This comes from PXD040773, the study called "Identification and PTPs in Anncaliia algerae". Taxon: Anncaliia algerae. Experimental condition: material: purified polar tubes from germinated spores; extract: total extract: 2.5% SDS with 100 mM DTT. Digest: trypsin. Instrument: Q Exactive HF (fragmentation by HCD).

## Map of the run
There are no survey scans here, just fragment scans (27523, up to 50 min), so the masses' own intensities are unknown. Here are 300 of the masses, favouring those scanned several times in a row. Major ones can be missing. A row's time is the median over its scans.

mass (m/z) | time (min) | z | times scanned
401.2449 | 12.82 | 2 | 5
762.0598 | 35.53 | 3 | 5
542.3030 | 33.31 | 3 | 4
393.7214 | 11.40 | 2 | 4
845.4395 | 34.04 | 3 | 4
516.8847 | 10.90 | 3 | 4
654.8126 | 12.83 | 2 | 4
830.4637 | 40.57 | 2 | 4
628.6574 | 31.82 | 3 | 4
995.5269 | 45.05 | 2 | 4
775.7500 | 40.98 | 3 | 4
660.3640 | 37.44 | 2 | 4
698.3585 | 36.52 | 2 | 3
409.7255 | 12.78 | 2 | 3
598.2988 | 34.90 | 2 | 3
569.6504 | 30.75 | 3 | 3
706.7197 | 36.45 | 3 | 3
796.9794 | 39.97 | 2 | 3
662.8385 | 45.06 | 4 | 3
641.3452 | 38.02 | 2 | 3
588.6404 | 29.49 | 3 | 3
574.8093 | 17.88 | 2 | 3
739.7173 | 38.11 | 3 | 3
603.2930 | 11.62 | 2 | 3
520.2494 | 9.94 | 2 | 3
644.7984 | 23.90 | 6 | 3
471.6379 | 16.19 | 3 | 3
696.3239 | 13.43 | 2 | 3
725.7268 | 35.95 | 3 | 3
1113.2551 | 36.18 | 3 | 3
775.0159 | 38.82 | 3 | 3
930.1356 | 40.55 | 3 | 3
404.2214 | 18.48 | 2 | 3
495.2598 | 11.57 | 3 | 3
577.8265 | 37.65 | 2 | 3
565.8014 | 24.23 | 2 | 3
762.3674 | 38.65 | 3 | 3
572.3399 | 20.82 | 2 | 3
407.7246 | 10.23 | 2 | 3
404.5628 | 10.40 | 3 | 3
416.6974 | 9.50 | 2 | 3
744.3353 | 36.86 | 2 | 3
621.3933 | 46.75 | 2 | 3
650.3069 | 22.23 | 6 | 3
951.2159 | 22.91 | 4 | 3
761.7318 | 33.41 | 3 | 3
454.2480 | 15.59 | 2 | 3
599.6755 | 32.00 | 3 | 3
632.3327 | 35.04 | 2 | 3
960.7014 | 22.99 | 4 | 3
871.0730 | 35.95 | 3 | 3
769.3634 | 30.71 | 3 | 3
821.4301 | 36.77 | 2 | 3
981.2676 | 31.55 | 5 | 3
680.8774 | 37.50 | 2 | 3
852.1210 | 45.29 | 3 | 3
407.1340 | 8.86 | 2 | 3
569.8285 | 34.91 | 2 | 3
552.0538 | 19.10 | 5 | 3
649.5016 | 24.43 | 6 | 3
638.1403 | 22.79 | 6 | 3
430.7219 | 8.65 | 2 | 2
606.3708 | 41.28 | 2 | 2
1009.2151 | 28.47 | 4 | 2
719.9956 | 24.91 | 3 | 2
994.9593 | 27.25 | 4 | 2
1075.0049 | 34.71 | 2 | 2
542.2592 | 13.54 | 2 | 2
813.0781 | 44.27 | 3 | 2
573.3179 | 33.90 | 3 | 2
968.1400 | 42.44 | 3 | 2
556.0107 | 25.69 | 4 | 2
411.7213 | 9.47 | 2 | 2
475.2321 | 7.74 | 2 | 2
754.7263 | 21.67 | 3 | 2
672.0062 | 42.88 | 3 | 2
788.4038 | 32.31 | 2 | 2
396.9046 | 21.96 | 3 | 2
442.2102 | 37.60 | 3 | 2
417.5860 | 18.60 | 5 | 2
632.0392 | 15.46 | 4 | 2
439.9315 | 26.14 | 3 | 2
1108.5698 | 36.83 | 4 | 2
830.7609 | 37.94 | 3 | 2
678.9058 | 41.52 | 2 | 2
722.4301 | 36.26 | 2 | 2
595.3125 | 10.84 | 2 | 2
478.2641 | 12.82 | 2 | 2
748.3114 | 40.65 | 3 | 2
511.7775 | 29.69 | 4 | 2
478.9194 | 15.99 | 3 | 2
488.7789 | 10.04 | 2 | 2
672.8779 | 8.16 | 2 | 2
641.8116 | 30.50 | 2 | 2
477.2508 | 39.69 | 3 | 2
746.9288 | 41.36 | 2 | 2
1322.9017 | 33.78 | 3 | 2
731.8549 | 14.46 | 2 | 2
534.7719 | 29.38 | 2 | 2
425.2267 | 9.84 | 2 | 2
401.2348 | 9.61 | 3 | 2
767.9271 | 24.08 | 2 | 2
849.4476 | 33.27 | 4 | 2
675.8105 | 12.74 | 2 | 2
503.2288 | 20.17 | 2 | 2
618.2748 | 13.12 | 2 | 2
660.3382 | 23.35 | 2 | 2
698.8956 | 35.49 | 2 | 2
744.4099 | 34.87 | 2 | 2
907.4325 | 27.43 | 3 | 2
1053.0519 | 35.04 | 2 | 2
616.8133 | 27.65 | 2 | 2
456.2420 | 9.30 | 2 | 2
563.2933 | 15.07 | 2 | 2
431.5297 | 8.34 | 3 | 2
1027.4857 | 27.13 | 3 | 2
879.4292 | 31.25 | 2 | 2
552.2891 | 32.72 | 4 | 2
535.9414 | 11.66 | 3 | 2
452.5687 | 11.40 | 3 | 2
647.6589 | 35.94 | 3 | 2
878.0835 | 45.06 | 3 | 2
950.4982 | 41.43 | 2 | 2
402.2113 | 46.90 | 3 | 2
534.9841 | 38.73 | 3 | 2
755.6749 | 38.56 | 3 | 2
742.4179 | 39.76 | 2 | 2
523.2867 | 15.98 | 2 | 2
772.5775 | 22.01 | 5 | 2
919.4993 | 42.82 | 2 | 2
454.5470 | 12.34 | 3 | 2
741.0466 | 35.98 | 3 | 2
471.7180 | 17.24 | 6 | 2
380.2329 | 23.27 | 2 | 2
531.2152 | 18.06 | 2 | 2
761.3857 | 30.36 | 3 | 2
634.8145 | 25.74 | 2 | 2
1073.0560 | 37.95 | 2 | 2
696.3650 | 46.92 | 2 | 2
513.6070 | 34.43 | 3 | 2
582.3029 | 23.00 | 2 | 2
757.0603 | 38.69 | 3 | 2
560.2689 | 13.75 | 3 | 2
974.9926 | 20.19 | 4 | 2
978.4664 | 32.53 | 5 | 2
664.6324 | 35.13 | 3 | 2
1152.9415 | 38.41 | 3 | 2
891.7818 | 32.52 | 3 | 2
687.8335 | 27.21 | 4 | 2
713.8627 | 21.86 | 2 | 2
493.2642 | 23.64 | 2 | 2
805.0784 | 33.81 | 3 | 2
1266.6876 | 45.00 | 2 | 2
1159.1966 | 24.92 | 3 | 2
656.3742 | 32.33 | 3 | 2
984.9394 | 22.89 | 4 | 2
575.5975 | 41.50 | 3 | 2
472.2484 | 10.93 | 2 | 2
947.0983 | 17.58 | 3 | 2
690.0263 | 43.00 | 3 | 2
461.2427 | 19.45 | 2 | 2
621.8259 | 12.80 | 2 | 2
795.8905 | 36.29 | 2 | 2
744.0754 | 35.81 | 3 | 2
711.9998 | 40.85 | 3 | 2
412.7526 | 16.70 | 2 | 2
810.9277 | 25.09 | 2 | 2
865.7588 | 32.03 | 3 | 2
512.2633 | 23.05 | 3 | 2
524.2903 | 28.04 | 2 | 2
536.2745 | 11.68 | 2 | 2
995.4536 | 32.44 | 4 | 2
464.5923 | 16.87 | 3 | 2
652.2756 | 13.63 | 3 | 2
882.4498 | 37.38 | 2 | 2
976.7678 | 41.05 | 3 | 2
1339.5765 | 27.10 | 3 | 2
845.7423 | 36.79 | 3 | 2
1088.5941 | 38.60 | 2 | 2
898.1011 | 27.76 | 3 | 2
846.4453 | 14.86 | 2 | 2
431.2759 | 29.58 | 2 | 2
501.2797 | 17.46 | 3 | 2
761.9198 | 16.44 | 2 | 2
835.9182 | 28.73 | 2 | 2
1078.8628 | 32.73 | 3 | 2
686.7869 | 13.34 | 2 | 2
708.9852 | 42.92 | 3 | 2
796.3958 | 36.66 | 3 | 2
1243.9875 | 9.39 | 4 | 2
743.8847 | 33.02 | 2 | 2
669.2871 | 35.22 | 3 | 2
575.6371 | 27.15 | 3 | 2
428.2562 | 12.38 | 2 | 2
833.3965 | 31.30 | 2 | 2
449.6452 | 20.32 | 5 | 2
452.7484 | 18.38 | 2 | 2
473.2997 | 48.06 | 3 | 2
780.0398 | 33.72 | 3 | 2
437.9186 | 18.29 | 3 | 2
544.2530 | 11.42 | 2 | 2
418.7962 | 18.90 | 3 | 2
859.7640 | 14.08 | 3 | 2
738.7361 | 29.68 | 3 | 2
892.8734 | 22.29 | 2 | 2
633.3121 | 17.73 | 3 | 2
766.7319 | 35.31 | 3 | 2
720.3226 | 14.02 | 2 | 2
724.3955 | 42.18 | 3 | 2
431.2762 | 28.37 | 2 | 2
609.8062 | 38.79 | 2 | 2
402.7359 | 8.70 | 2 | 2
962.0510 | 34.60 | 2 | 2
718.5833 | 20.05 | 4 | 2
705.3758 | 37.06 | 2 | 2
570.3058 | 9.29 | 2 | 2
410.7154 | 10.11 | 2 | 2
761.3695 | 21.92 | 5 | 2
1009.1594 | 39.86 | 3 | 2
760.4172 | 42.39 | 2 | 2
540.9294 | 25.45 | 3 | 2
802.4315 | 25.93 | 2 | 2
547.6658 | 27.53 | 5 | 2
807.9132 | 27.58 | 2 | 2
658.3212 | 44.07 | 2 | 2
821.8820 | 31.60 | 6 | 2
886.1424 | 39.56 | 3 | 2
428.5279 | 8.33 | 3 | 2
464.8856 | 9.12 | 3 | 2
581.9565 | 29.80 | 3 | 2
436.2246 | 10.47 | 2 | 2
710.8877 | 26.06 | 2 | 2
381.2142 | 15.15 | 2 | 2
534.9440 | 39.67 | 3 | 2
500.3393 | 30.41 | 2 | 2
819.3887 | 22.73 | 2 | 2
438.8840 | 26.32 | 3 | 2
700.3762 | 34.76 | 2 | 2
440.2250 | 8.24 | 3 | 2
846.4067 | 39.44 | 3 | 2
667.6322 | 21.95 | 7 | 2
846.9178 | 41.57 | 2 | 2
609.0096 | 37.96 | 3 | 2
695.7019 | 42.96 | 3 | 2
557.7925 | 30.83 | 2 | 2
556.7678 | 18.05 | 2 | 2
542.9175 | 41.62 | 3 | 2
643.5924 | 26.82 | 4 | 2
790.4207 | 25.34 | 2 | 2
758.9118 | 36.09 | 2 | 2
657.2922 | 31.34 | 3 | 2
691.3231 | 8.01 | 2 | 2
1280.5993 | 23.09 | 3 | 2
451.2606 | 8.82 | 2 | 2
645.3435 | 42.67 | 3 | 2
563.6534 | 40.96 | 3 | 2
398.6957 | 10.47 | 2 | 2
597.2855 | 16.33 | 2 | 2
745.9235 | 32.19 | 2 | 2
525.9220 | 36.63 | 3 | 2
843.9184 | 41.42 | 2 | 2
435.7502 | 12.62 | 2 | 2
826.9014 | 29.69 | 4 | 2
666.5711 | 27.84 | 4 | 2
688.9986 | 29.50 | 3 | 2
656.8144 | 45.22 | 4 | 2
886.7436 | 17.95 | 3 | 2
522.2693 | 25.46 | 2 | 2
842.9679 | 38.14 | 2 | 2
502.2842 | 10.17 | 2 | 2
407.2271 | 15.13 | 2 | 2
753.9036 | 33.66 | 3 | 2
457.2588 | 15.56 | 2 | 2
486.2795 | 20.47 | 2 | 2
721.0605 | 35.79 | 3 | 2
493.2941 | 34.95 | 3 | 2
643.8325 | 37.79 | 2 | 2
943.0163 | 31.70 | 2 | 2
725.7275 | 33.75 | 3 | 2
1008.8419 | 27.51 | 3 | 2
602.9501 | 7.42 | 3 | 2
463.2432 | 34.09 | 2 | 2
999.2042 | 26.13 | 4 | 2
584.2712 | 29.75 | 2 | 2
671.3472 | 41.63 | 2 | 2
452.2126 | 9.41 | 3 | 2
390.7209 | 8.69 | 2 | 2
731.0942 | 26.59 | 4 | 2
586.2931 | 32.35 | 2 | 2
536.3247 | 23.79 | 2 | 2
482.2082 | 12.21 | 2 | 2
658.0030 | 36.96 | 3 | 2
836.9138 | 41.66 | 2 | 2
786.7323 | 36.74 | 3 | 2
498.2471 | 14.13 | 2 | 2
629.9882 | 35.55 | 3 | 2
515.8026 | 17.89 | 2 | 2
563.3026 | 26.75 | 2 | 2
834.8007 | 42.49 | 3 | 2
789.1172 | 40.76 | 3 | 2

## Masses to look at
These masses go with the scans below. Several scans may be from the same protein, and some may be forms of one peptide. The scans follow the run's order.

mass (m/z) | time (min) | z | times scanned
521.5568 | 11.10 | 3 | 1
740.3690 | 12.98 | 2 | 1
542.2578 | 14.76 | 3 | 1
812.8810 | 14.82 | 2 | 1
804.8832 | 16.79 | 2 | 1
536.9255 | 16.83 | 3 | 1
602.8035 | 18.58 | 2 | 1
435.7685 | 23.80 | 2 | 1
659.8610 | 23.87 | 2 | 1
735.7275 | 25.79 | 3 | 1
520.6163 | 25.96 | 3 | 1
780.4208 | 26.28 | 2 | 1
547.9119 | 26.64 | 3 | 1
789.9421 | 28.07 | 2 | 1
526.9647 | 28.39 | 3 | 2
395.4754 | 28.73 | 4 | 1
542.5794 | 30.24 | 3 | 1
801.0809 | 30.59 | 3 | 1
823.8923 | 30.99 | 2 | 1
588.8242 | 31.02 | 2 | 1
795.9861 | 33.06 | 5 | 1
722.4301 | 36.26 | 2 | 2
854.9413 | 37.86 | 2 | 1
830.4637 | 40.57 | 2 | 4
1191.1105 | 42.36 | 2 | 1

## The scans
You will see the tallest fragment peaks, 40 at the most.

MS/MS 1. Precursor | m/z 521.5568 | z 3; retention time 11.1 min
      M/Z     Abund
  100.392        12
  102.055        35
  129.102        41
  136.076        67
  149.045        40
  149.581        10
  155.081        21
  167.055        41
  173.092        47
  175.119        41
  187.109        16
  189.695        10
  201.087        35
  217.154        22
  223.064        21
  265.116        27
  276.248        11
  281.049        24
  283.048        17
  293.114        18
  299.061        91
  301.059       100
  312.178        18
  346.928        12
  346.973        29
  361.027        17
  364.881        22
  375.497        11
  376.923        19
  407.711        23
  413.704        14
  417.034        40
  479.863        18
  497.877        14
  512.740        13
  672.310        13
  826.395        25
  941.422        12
Matched peaks: no assignments
Top hit: unidentified

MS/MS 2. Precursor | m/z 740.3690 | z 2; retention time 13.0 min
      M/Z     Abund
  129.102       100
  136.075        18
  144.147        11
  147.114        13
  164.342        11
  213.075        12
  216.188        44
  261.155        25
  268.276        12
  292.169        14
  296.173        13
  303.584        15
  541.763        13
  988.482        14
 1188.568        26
Matched peaks: y1-H2O at 129.102, imm(Y) at 136.075, y1 at 147.114, y2 at 261.155, b2 at 292.169, y9 at 988.482, y11 at 1188.568
Top hit: YKAEVEEGEALNK - fairly high, 90%
Source protein: 14-3-3 domain-containing protein (H312_02084, A0A059F091)

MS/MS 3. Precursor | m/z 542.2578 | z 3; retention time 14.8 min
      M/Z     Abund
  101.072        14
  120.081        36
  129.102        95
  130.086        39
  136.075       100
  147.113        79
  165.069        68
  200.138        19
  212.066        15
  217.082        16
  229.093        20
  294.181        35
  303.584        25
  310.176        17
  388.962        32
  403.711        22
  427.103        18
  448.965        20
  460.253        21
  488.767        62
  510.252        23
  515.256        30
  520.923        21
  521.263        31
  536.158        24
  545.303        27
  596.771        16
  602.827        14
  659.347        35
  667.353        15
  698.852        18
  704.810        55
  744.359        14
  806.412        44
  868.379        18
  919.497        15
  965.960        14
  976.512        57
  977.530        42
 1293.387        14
Matched peaks: y1-H2O at 129.102, y1-NH3 at 130.086, imm(Y) at 136.075, y1 at 147.113, internal NN at 229.093, y2 at 310.176, y6 2+ at 403.711, y7 2+ at 460.253, y8 2+ at 488.767, p-CH4SO 3+ at 520.923, b4 at 536.158, y9 2+ at 545.303, y11 2+ at 659.347, y6 at 806.412, y7 at 919.497, y8 at 976.512
Top hit: M(ox)C(cam)NNLGIERPNYK - high, 99%
Source protein: Tubulin alpha chain (H312_02570, A0A059EZ94)

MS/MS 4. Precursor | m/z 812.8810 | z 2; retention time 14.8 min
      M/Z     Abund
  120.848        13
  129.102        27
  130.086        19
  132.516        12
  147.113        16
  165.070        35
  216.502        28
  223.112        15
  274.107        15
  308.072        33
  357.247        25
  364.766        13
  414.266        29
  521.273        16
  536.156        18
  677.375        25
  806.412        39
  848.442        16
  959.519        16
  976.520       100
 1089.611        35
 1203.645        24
Same neutral mass as scan 3, at another charge and at about the same time. Shared peaks include scan 3's b4, y1, y6 and y8.
Matched peaks: y1-H2O at 129.102, y1-NH3 at 130.086, y1 at 147.113, b2 at 308.072, y4 at 521.273, b4 at 536.156, y5 at 677.375, y6 at 806.412, y8 at 976.520, y9 at 1089.611, y10 at 1203.645
Top hit: M(ox)C(cam)NNLGIERPNYK - high, 99%
Source protein: Tubulin alpha chain (H312_02570, A0A059EZ94)

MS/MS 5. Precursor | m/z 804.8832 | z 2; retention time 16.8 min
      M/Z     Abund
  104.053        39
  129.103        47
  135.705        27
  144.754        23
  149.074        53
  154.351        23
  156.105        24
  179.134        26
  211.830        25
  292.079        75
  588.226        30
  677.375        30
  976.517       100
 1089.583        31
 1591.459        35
Relative to scan 4, this peptide measures about 16.00 Da lighter. Recurring here: that scan's y5 and y8. Moved by the same mass: scan 4's b2 to 292.079.
Matched peaks: imm(M) at 104.053, y1-H2O at 129.103, b2 at 292.079, y5 at 677.375, y8 at 976.517
Top hit: MC(cam)NNLGIERPNYK - fairly high, 90%
Source protein: Tubulin alpha chain (H312_02570, A0A059EZ94)

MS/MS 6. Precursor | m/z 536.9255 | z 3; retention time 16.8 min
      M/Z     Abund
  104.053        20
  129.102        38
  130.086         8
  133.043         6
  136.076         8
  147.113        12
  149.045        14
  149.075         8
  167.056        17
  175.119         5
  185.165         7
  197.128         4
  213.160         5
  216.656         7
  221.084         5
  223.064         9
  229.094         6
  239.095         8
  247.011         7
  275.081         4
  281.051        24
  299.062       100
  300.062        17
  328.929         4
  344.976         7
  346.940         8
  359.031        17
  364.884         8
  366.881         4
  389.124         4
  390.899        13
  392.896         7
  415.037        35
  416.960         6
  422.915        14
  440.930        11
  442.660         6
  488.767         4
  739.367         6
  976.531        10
Relative to scan 3, this peptide measures about 16.00 Da lighter. The peaks in common include scan 3's y1, y8 and y8 2+.
Matched peaks: imm(M) at 104.053, y1-H2O at 129.102, y1-NH3 at 130.086, imm(C(cam)) at 133.043, imm(Y) at 136.076, y1 at 147.113, y8 2+ at 488.767, y12 2+ at 739.367, y8 at 976.531
Top hit: MC(cam)NNLGIERPNYK - fairly high, 90%
Source protein: Tubulin alpha chain (H312_02570, A0A059EZ94)

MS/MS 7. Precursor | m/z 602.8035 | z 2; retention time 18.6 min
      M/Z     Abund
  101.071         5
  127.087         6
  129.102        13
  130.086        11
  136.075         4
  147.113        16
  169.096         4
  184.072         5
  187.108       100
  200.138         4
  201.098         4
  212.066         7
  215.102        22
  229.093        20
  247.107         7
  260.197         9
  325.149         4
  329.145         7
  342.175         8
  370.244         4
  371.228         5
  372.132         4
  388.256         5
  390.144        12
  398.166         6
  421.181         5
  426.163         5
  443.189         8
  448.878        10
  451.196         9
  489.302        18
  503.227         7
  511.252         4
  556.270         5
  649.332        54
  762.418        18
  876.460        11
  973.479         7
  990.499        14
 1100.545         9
Matched peaks: imm(Q) at 101.071, y1-H2O at 129.102, y1-NH3 at 130.086, y1 at 147.113, a2 at 187.108, internal NN-CO at 201.098, b2 at 215.102, internal NN at 229.093, y2 at 260.197, b3 at 329.145, internal NNI at 342.175, y3-H2O at 370.244, y3-NH3 at 371.228, internal C(cam)TQ-H2O at 372.132, y3 at 388.256, internal C(cam)TQ at 390.144, b4-NH3 at 426.163, b4 at 443.189, y4 at 489.302, internal IC(cam)TQ at 503.227, b5 at 556.270, y5 at 649.332, y6 at 762.418, y7 at 876.460, y8-NH3 at 973.479, y8 at 990.499
Top hit: DVNNIC(cam)TQIK - high, 99%
Source protein: Tubulin alpha chain (H312_02570, A0A059EZ94)

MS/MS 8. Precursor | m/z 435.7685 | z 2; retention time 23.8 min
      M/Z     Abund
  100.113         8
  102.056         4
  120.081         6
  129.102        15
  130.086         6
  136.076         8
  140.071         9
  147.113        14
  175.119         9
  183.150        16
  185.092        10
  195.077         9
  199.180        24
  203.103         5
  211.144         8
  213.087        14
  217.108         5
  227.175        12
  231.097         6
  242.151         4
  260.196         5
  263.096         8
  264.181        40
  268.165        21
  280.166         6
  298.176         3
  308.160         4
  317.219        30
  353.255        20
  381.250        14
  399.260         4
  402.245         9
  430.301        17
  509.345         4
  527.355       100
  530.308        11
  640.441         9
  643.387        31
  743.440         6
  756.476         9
Matched peaks: a1 at 102.056, y1-H2O at 129.102, y1-NH3 at 130.086, y1 at 147.113, internal IP-CO at 183.150, a2 at 203.103, internal IP at 211.144, b2-H2O at 213.087, b2 at 231.097, y2 at 260.196, y5 2+ at 264.181, internal PLG at 268.165, y3 at 317.219, internal IPLG at 381.250, y4 at 430.301, y5 at 527.355, y6 at 640.441
Top hit: ETIPLGLK - high, 99%
Source protein: 14-3-3 domain-containing protein (H312_02084, A0A059F091)

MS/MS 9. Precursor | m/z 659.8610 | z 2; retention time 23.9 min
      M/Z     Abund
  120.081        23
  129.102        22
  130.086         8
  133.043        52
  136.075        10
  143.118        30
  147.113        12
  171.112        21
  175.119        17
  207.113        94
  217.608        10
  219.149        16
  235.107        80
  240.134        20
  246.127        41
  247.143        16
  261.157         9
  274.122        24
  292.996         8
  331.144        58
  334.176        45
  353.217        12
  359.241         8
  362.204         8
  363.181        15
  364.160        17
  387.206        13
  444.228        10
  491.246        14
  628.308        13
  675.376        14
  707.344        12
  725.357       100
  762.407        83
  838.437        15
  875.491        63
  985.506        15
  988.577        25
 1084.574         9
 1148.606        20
Matched peaks: imm(C(cam)) at 133.043, a2 at 143.118, b2 at 171.112, y1 at 175.119, b3 at 331.144, y3 at 359.241, internal C(cam)LL at 387.206, b4 at 444.228, y6 at 675.376, y7 at 762.407, y8 at 875.491, y9 at 988.577, y10 at 1148.606
Top hit: AVC(cam)LLSNTTAIR - high, 99%
Source protein: Tubulin alpha chain (H312_02570, A0A059EZ94)

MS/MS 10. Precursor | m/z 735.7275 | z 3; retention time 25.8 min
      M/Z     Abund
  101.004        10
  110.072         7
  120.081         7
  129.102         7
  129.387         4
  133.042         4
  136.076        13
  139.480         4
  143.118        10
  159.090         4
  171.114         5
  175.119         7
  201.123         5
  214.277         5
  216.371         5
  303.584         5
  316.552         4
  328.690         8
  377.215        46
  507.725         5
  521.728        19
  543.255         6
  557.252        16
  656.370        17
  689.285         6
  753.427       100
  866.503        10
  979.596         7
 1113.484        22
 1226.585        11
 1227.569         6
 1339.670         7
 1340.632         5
Matched peaks: imm(H) at 110.072, imm(Y) at 136.076, a2 at 143.118, b2 at 171.114, y1 at 175.119, y6 2+ at 328.690, y7 2+ at 377.215, b9 2+ at 521.728, b10 2+ at 557.252, y6 at 656.370, y7 at 753.427, y8 at 866.503, y9 at 979.596, b10 at 1113.484, b11 at 1226.585, b12 at 1339.670
Top hit: VAYEEAHNQAILLPPTSPVR - fairly high, 90%
Source protein: 14-3-3 domain-containing protein (H312_02084, A0A059F091)

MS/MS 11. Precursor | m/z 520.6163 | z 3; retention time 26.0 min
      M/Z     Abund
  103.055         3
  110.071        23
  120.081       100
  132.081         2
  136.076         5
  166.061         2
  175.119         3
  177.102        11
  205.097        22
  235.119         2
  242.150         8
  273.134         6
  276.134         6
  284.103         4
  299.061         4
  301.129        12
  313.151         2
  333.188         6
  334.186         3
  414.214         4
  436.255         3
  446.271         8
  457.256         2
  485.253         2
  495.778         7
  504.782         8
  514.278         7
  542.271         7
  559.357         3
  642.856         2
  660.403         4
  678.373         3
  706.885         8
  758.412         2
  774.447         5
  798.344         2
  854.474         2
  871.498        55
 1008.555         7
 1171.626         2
Matched peaks: imm(H) at 110.071, imm(F) at 120.081, imm(Y) at 136.076, y1 at 175.119, a2 at 177.102, b2 at 205.097, internal HP at 235.119, internal GAL at 242.150, internal YH-CO at 273.134, b3 at 276.134, internal YH at 301.129, internal PNT at 313.151, y3 at 333.188, internal LYH at 414.214, y8 2+ at 436.255, y4 at 446.271, internal ALYH at 485.253, y9-H2O 2+ at 495.778, y9 2+ at 504.782, y5 at 559.357, y11 2+ at 642.856, y6 at 660.403, y12 2+ at 678.373, y13 2+ at 706.885, y7 at 774.447, y8-NH3 at 854.474, y8 at 871.498, y9 at 1008.555, y10 at 1171.626
Top hit: FGALYHPNTLITGR - high, 99%
Source protein: Tubulin alpha chain (H312_02570, A0A059EZ94)

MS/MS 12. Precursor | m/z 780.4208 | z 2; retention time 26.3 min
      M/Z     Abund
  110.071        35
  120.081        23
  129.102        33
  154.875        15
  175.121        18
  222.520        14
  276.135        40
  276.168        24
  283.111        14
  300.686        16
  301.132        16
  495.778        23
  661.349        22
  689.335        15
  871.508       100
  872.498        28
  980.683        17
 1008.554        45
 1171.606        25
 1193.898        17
Same neutral mass as scan 11, in a different charge state and at about the same time. Shared peaks include that scan's b3, y1, y8, y9 and y10.
Matched peaks: imm(H) at 110.071, imm(F) at 120.081, y1 at 175.121, b3 at 276.135, y9-H2O 2+ at 495.778, a6 at 661.349, b6 at 689.335, y8 at 871.508, y9 at 1008.554, y10 at 1171.606
Top hit: FGALYHPNTLITGR - fairly high, 90%
Source protein: Tubulin alpha chain (H312_02570, A0A059EZ94)

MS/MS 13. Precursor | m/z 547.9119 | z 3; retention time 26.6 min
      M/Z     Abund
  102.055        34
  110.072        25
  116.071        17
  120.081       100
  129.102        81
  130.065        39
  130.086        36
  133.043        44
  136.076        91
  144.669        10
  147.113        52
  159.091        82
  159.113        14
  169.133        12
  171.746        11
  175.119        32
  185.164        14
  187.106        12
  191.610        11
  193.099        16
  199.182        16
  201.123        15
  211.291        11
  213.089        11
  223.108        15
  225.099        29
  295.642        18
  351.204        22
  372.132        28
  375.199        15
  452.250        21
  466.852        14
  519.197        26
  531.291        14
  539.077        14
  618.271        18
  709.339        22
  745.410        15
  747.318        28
Matched peaks: imm(E) at 102.055, imm(H) at 110.072, imm(F) at 120.081, y1-H2O at 129.102, y1-NH3 at 130.086, imm(C(cam)) at 133.043, y1 at 147.113, imm(W) at 159.091, b2 at 225.099, y3 at 351.204, b3 at 372.132, y4 at 452.250, b4 at 519.197, y5-H2O at 531.291, b5 at 618.271, y6 at 709.339, b6 at 747.318
Top hit: SHM(ox)FVEWC(cam)PTGFK - high, 99%
Source protein: Tubulin alpha chain (H312_02570, A0A059EZ94)

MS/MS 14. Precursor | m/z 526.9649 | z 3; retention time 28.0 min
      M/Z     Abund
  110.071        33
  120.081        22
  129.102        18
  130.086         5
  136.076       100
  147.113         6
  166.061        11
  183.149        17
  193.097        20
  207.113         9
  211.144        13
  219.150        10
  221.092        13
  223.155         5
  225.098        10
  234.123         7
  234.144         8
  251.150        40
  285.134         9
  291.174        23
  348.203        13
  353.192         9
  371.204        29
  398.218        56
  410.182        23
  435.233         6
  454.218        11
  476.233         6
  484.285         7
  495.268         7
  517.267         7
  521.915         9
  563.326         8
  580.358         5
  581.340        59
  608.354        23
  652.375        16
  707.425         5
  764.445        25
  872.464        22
Matched peaks: imm(H) at 110.071, imm(F) at 120.081, y1-H2O at 129.102, y1-NH3 at 130.086, imm(Y) at 136.076, y1 at 147.113, internal PL-CO at 183.149, internal GY-CO at 193.097, internal PL at 211.144, internal GY at 221.092, a2 at 223.155, internal HS at 225.098, y2 at 234.144, b2 at 251.150, internal HF at 285.134, y5 2+ at 291.174, internal PLH at 348.203, y3-H2O at 353.192, y3 at 371.204, b3 at 398.218, internal PLHS at 435.233, y4 at 484.285, b4 at 495.268, y5-H2O at 563.326, a5 at 580.358, y5 at 581.340, b5 at 608.354, y6 at 652.375, b6 at 707.425, b7 at 764.445, y8 at 872.464
Top hit: IHFPLVGYAPLHSK - high, 99%
Source protein: Tubulin alpha chain (H312_02570, A0A059EZ94)

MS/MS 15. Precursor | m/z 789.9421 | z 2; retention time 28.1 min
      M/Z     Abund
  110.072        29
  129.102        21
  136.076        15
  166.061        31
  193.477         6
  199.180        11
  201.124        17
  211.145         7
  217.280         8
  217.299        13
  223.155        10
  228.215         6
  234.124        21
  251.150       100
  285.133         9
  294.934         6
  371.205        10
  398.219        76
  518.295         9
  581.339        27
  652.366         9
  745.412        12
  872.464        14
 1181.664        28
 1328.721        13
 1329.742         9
The same neutral mass as scan 14, at another charge and at about the same time. Shared peaks include scan 14's b2, b3, y3, y5, y6 and y8.
Matched peaks: imm(H) at 110.072, y1-H2O at 129.102, imm(Y) at 136.076, internal PL at 211.145, a2 at 223.155, b2 at 251.150, internal HF at 285.133, y3 at 371.205, b3 at 398.219, y5 at 581.339, y6 at 652.366, y8 at 872.464, y11 at 1181.664, y12 at 1328.721
Top hit: IHFPLVGYAPLHSK - fairly high, 90%
Source protein: Tubulin alpha chain (H312_02570, A0A059EZ94)

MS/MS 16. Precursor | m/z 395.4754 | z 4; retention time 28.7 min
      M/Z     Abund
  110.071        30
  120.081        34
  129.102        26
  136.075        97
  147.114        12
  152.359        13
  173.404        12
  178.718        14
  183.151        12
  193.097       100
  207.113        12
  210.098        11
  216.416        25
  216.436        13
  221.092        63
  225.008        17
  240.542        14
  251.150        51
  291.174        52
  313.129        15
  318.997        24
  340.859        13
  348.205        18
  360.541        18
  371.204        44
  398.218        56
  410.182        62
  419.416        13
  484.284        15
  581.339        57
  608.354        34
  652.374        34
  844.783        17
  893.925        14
The same neutral mass as scan 14, in a different charge state. Recurring here: scan 14's b3, b5, y1, y3, y4, y5, y5 2+ and y6.
Matched peaks: imm(H) at 110.071, imm(F) at 120.081, y1-H2O at 129.102, imm(Y) at 136.075, y1 at 147.114, internal GY-CO at 193.097, internal GY at 221.092, b2 at 251.150, y5 2+ at 291.174, internal PLH at 348.205, y3 at 371.204, b3 at 398.218, y4 at 484.284, y5 at 581.339, b5 at 608.354, y6 at 652.374
Top hit: IHFPLVGYAPLHSK - high, 99%
Source protein: Tubulin alpha chain (H312_02570, A0A059EZ94)

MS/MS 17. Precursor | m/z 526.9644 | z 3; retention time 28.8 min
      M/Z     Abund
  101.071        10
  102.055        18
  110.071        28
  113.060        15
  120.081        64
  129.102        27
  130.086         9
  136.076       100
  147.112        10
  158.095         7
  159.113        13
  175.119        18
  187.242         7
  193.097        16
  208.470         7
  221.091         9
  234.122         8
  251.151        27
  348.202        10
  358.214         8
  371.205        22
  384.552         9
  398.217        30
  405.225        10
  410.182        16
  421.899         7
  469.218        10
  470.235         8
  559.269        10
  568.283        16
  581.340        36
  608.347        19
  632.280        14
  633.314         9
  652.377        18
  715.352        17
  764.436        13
Same neutral mass as scan 16, in a different charge state and at about the same time. Recurring here: scan 16's b2, b3, b5, y1, y3, y5 and y6.
Matched peaks: imm(H) at 110.071, imm(F) at 120.081, y1-H2O at 129.102, y1-NH3 at 130.086, imm(Y) at 136.076, y1 at 147.112, internal GY-CO at 193.097, internal GY at 221.091, b2 at 251.151, internal PLH at 348.202, internal FPL at 358.214, y3 at 371.205, b3 at 398.217, y5 at 581.340, b5 at 608.347, y6 at 652.377, b7 at 764.436
Top hit: IHFPLVGYAPLHSK - high, 99%
Source protein: Tubulin alpha chain (H312_02570, A0A059EZ94)

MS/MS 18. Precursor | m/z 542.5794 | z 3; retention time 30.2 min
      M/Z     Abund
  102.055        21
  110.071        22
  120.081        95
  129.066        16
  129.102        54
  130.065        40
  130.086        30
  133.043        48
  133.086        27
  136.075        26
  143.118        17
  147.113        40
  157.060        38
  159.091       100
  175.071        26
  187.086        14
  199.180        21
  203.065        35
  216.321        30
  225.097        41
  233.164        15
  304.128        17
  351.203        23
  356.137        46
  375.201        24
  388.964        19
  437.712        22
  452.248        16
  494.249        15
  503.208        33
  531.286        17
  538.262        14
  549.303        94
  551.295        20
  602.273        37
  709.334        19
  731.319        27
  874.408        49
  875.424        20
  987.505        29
Relative to scan 13, this peptide measures about 16.00 Da lighter. Recurring here: scan 13's b2, y1, y3, y4 and y6. Shifted by that mass: scan 13's b3 to 356.137, b4 to 503.208, b5 to 602.273, b6 to 731.319.
Matched peaks: imm(E) at 102.055, imm(H) at 110.071, imm(F) at 120.081, y1-H2O at 129.102, y1-NH3 at 130.086, imm(C(cam)) at 133.043, y1 at 147.113, imm(W) at 159.091, b2 at 225.097, y3 at 351.203, b3 at 356.137, y4 at 452.248, b4 at 503.208, y5-H2O at 531.286, y5 at 549.303, b5 at 602.273, y6 at 709.334, b6 at 731.319
Top hit: SHMFVEWC(cam)PTGFK - high, 99%
Source protein: Tubulin alpha chain (H312_02570, A0A059EZ94)

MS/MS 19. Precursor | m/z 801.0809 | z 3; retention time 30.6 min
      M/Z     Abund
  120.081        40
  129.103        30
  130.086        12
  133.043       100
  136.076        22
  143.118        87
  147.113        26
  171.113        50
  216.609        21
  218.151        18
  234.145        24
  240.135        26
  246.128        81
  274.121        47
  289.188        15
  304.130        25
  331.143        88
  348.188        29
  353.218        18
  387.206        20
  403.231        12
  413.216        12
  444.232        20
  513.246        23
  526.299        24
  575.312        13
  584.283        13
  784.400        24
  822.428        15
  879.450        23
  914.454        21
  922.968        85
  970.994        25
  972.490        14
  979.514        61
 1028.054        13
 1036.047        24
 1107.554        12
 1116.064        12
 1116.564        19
Compared with scan 9, the neutral mass is about 1082.51 Da heavier. The peaks in common include scan 9's b2, b3 and b4.
Matched peaks: y1-H2O at 129.103, y1-NH3 at 130.086, imm(C(cam)) at 133.043, a2 at 143.118, y1 at 147.113, b2 at 171.113, y2 at 234.145, internal C(cam)L-CO at 246.128, internal C(cam)L at 274.121, b3 at 331.143, y3 at 348.188, internal C(cam)LL at 387.206, b4 at 444.232, y5 at 575.312, y14 2+ at 822.428, y15 2+ at 879.450, y16-NH3 2+ at 914.454, y16 2+ at 922.968, b17 2+ at 970.994, y8 at 972.490, y17 2+ at 979.514, y18 2+ at 1036.047, y19-NH3 2+ at 1107.554, y19 2+ at 1116.064, y19 2+ iso1 at 1116.564
Top hit: AVC(cam)LLSNTTAIREPWNNLNSK - high, 99%
Source protein: Tubulin alpha chain (H312_02570, A0A059EZ94)

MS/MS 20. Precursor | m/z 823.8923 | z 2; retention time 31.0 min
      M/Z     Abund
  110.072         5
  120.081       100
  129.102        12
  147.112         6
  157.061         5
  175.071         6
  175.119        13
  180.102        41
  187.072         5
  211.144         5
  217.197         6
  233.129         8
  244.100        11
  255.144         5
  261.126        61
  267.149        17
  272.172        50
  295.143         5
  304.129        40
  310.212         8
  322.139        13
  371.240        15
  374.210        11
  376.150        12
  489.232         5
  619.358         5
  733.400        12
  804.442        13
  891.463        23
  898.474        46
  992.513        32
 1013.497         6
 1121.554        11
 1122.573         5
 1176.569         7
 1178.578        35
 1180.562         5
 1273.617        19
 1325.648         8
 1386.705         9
Matched peaks: imm(F) at 120.081, b2-H2O at 157.061, b2 at 175.071, y1 at 175.119, internal GE at 187.072, y2-NH3 at 255.144, internal FF-CO at 267.149, y2 at 272.172, internal FF at 295.143, b3-H2O at 304.129, b3 at 322.139, y3 at 371.240, y5 at 619.358, y6 at 733.400, y7 at 804.442, y8 at 891.463, y9 at 992.513, y10 at 1121.554, y11 at 1178.578, y12 at 1325.648
Top hit: SSFFGETSANTFVPR - high, 99%
Source protein: Tubulin alpha chain (H312_02570, A0A059EZ94)
Probably co-isolated: IM(ox)LPYDPTGINGPSR (2+), giving b2 at 261.126, b3 at 374.210, y9 at 898.474, y10 at 1013.497, y11 at 1176.569, y12 at 1273.617, y13 at 1386.705

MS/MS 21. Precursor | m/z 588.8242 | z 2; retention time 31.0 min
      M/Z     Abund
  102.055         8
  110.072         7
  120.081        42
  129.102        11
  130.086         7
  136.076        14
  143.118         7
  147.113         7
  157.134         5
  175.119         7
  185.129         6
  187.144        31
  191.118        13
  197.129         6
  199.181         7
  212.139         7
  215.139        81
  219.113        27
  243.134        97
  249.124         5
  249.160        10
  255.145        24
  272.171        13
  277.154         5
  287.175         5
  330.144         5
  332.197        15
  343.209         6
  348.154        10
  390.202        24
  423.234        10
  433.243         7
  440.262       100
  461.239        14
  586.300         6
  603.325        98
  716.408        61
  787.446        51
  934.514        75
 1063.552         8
Matched peaks: imm(E) at 102.055, imm(F) at 120.081, imm(Y) at 136.076, internal AI-CO at 157.134, y1 at 175.119, internal AI at 185.129, internal FA-CO at 191.118, a2 at 215.139, internal FA at 219.113, b2 at 243.134, internal IY-CO at 249.160, y2-NH3 at 255.145, y2 at 272.171, internal IY at 277.154, internal EFA-H2O at 330.144, internal FAI at 332.197, y3 at 343.209, internal EFA at 348.154, b3 at 390.202, y4-NH3 at 423.234, a4 at 433.243, y4 at 440.262, b4 at 461.239, y5-NH3 at 586.300, y5 at 603.325, y6 at 716.408, y7 at 787.446, y8 at 934.514, y9 at 1063.552
Top hit: LEFAIYPAPR - high, 99%
Source protein: Tubulin alpha chain (H312_02570, A0A059EZ94)

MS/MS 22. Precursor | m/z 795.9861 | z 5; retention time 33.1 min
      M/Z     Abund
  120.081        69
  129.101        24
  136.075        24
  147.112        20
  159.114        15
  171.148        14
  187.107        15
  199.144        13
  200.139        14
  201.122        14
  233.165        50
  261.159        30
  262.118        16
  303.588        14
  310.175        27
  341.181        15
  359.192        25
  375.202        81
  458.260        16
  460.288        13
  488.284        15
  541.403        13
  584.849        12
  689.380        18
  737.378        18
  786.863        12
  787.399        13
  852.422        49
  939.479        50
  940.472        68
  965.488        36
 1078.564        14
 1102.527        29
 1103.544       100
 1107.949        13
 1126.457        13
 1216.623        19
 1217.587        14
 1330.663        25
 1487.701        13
Matched peaks: imm(F) at 120.081, y1-H2O at 129.101, imm(Y) at 136.075, y1 at 147.112, a2 at 159.114, b2 at 187.107, y2 at 310.175, b4-H2O at 341.181, b4 at 359.192, b5 at 458.260, y6 at 737.378, y8 at 965.488, y9 at 1078.564
Top hit: VSTAVVEPYNSVLHTHSTLDHSDC(cam)TFLLDNEAIYK - fairly high, 90%
Source protein: Tubulin alpha chain (H312_02570, A0A059EZ94)

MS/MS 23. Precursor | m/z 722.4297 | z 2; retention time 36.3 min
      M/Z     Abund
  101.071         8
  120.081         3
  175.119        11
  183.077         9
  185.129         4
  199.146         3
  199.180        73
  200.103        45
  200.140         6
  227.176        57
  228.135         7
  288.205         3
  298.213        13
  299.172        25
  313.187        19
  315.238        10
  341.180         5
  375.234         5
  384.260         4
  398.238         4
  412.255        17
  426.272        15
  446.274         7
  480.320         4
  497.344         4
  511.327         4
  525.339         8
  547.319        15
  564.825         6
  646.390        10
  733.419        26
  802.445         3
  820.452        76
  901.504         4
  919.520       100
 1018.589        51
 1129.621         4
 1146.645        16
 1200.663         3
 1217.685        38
Matched peaks: imm(Q) at 101.071, y1 at 175.119, internal IA at 185.129, internal VV at 199.146, a2 at 199.180, internal AQ at 200.103, internal QV-CO at 200.140, b2 at 227.176, internal QV at 228.135, y2 at 288.205, b3 at 298.213, internal AQV at 299.172, internal IAQ at 313.187, y3 at 375.234, internal AQVV at 398.238, internal IAQV at 412.255, b4 at 426.272, y4 at 446.274, a5 at 497.344, b5 at 525.339, y5 at 547.319, y11-H2O 2+ at 564.825, y6 at 646.390, y7 at 733.419, y8-H2O at 802.445, y8 at 820.452, y9-H2O at 901.504, y9 at 919.520, y10 at 1018.589, y11-NH3 at 1129.621, y11 at 1146.645, y12-NH3 at 1200.663, y12 at 1217.685
Top hit: IIAQVVSSVTASLR - high, 99%
Source protein: Tubulin alpha chain (H312_02570, A0A059EZ94)

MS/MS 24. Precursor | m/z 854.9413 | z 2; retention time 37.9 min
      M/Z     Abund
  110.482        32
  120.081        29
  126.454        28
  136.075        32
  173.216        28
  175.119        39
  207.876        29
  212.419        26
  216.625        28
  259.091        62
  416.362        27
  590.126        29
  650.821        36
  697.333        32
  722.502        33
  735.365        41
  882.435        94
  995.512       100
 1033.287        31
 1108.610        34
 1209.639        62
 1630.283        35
Matched peaks: imm(F) at 120.081, y1 at 175.119, b2 at 259.091, b6-NH3 at 697.333, y7 at 735.365, y8 at 882.435, y9 at 995.512, y10 at 1108.610, y11 at 1209.639
Top hit: EELQTLLFSASVSER - high, 99%
Source protein: 14-3-3 domain-containing protein (H312_02084, A0A059F091)

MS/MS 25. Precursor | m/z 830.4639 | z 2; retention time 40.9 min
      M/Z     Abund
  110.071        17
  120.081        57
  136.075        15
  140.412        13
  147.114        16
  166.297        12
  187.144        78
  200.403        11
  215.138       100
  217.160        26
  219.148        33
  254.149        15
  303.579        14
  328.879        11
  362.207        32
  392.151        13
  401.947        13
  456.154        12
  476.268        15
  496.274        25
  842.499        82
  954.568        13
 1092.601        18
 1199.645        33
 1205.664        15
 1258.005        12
Matched peaks: imm(F) at 120.081, y1 at 147.114, a2 at 187.144, b2 at 215.138, internal PGV at 254.149, b3 at 362.207, y4 at 476.268, internal PGVIE at 496.274, y8 at 842.499, y11 at 1199.645
Top hit: TLFVDLEPGVIESIK - fairly high, 90%
Source protein: Tubulin alpha chain (H312_02570, A0A059EZ94)

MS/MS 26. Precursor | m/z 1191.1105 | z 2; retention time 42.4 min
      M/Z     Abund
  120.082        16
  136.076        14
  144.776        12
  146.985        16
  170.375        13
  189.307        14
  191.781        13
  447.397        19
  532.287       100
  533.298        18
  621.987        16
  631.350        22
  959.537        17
Matched peaks: imm(F) at 120.082, imm(Y) at 136.076, y4 at 532.287, y5 at 631.350, y8 at 959.537
Top hit: FAGSLNVDLTEFQTNLVPYPR - low, 60%; alternatively another sequence or form - low, 40%
Source protein: Tubulin alpha chain (H312_02570, A0A059EZ94), if the peptide is right

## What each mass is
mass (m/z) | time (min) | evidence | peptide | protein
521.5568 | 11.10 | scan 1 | not assigned | -
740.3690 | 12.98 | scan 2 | YKAEVEEGEALNK | 14-3-3 domain-containing protein (A0A059F091)
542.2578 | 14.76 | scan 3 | M(ox)C(cam)NNLGIERPNYK | Tubulin alpha chain (A0A059EZ94)
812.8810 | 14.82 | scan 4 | M(ox)C(cam)NNLGIERPNYK | Tubulin alpha chain (A0A059EZ94)
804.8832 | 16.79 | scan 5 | MC(cam)NNLGIERPNYK | Tubulin alpha chain (A0A059EZ94)
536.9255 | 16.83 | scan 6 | MC(cam)NNLGIERPNYK | Tubulin alpha chain (A0A059EZ94)
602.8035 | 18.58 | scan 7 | DVNNIC(cam)TQIK | Tubulin alpha chain (A0A059EZ94)
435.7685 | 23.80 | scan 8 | ETIPLGLK | 14-3-3 domain-containing protein (A0A059F091)
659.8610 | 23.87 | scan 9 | AVC(cam)LLSNTTAIR | Tubulin alpha chain (A0A059EZ94)
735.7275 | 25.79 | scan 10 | VAYEEAHNQAILLPPTSPVR | 14-3-3 domain-containing protein (A0A059F091)
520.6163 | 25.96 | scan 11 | FGALYHPNTLITGR | Tubulin alpha chain (A0A059EZ94)
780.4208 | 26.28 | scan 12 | FGALYHPNTLITGR | Tubulin alpha chain (A0A059EZ94)
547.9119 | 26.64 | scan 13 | SHM(ox)FVEWC(cam)PTGFK | Tubulin alpha chain (A0A059EZ94)
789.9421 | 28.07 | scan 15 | IHFPLVGYAPLHSK | Tubulin alpha chain (A0A059EZ94)
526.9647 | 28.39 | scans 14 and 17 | IHFPLVGYAPLHSK | Tubulin alpha chain (A0A059EZ94)
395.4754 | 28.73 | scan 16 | IHFPLVGYAPLHSK | Tubulin alpha chain (A0A059EZ94)
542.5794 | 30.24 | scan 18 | SHMFVEWC(cam)PTGFK | Tubulin alpha chain (A0A059EZ94)
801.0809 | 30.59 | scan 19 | AVC(cam)LLSNTTAIREPWNNLNSK | Tubulin alpha chain (A0A059EZ94)
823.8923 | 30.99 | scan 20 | SSFFGETSANTFVPR | Tubulin alpha chain (A0A059EZ94)
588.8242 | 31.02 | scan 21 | LEFAIYPAPR | Tubulin alpha chain (A0A059EZ94)
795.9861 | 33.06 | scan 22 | VSTAVVEPYNSVLHTHSTLDHSDC(cam)TFLLDNEAIYK | Tubulin alpha chain (A0A059EZ94)
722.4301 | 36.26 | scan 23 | IIAQVVSSVTASLR | Tubulin alpha chain (A0A059EZ94)
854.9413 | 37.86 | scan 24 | EELQTLLFSASVSER | 14-3-3 domain-containing protein (A0A059F091)
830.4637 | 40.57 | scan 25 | TLFVDLEPGVIESIK | Tubulin alpha chain (A0A059EZ94)
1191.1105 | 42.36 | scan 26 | FAGSLNVDLTEFQTNLVPYPR (uncertain) | Tubulin alpha chain (A0A059EZ94), if the peptide is right

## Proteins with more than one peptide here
- Scans 2, 8, 10 and 24: 4 peptides of 14-3-3 domain-containing protein (H312_02084, A0A059F091). These scans cover residues 4-18, 39-46, 138-150 and 157-176 of its 264 residues.
- Scans 3, 4, 5, 6, 7, 9, 11, 12, 13, 14, 15, 16, 17, 18, 19, 20, 21, 22, 23 and 25: 12 peptides of Tubulin alpha chain (H312_02570, A0A059EZ94). These scans cover residues 58-87, 91-104, 175-232, 237-250, 272-285, 334-343, 347-359 and 381-401 of its 446 residues. Scan 26 may belong here too.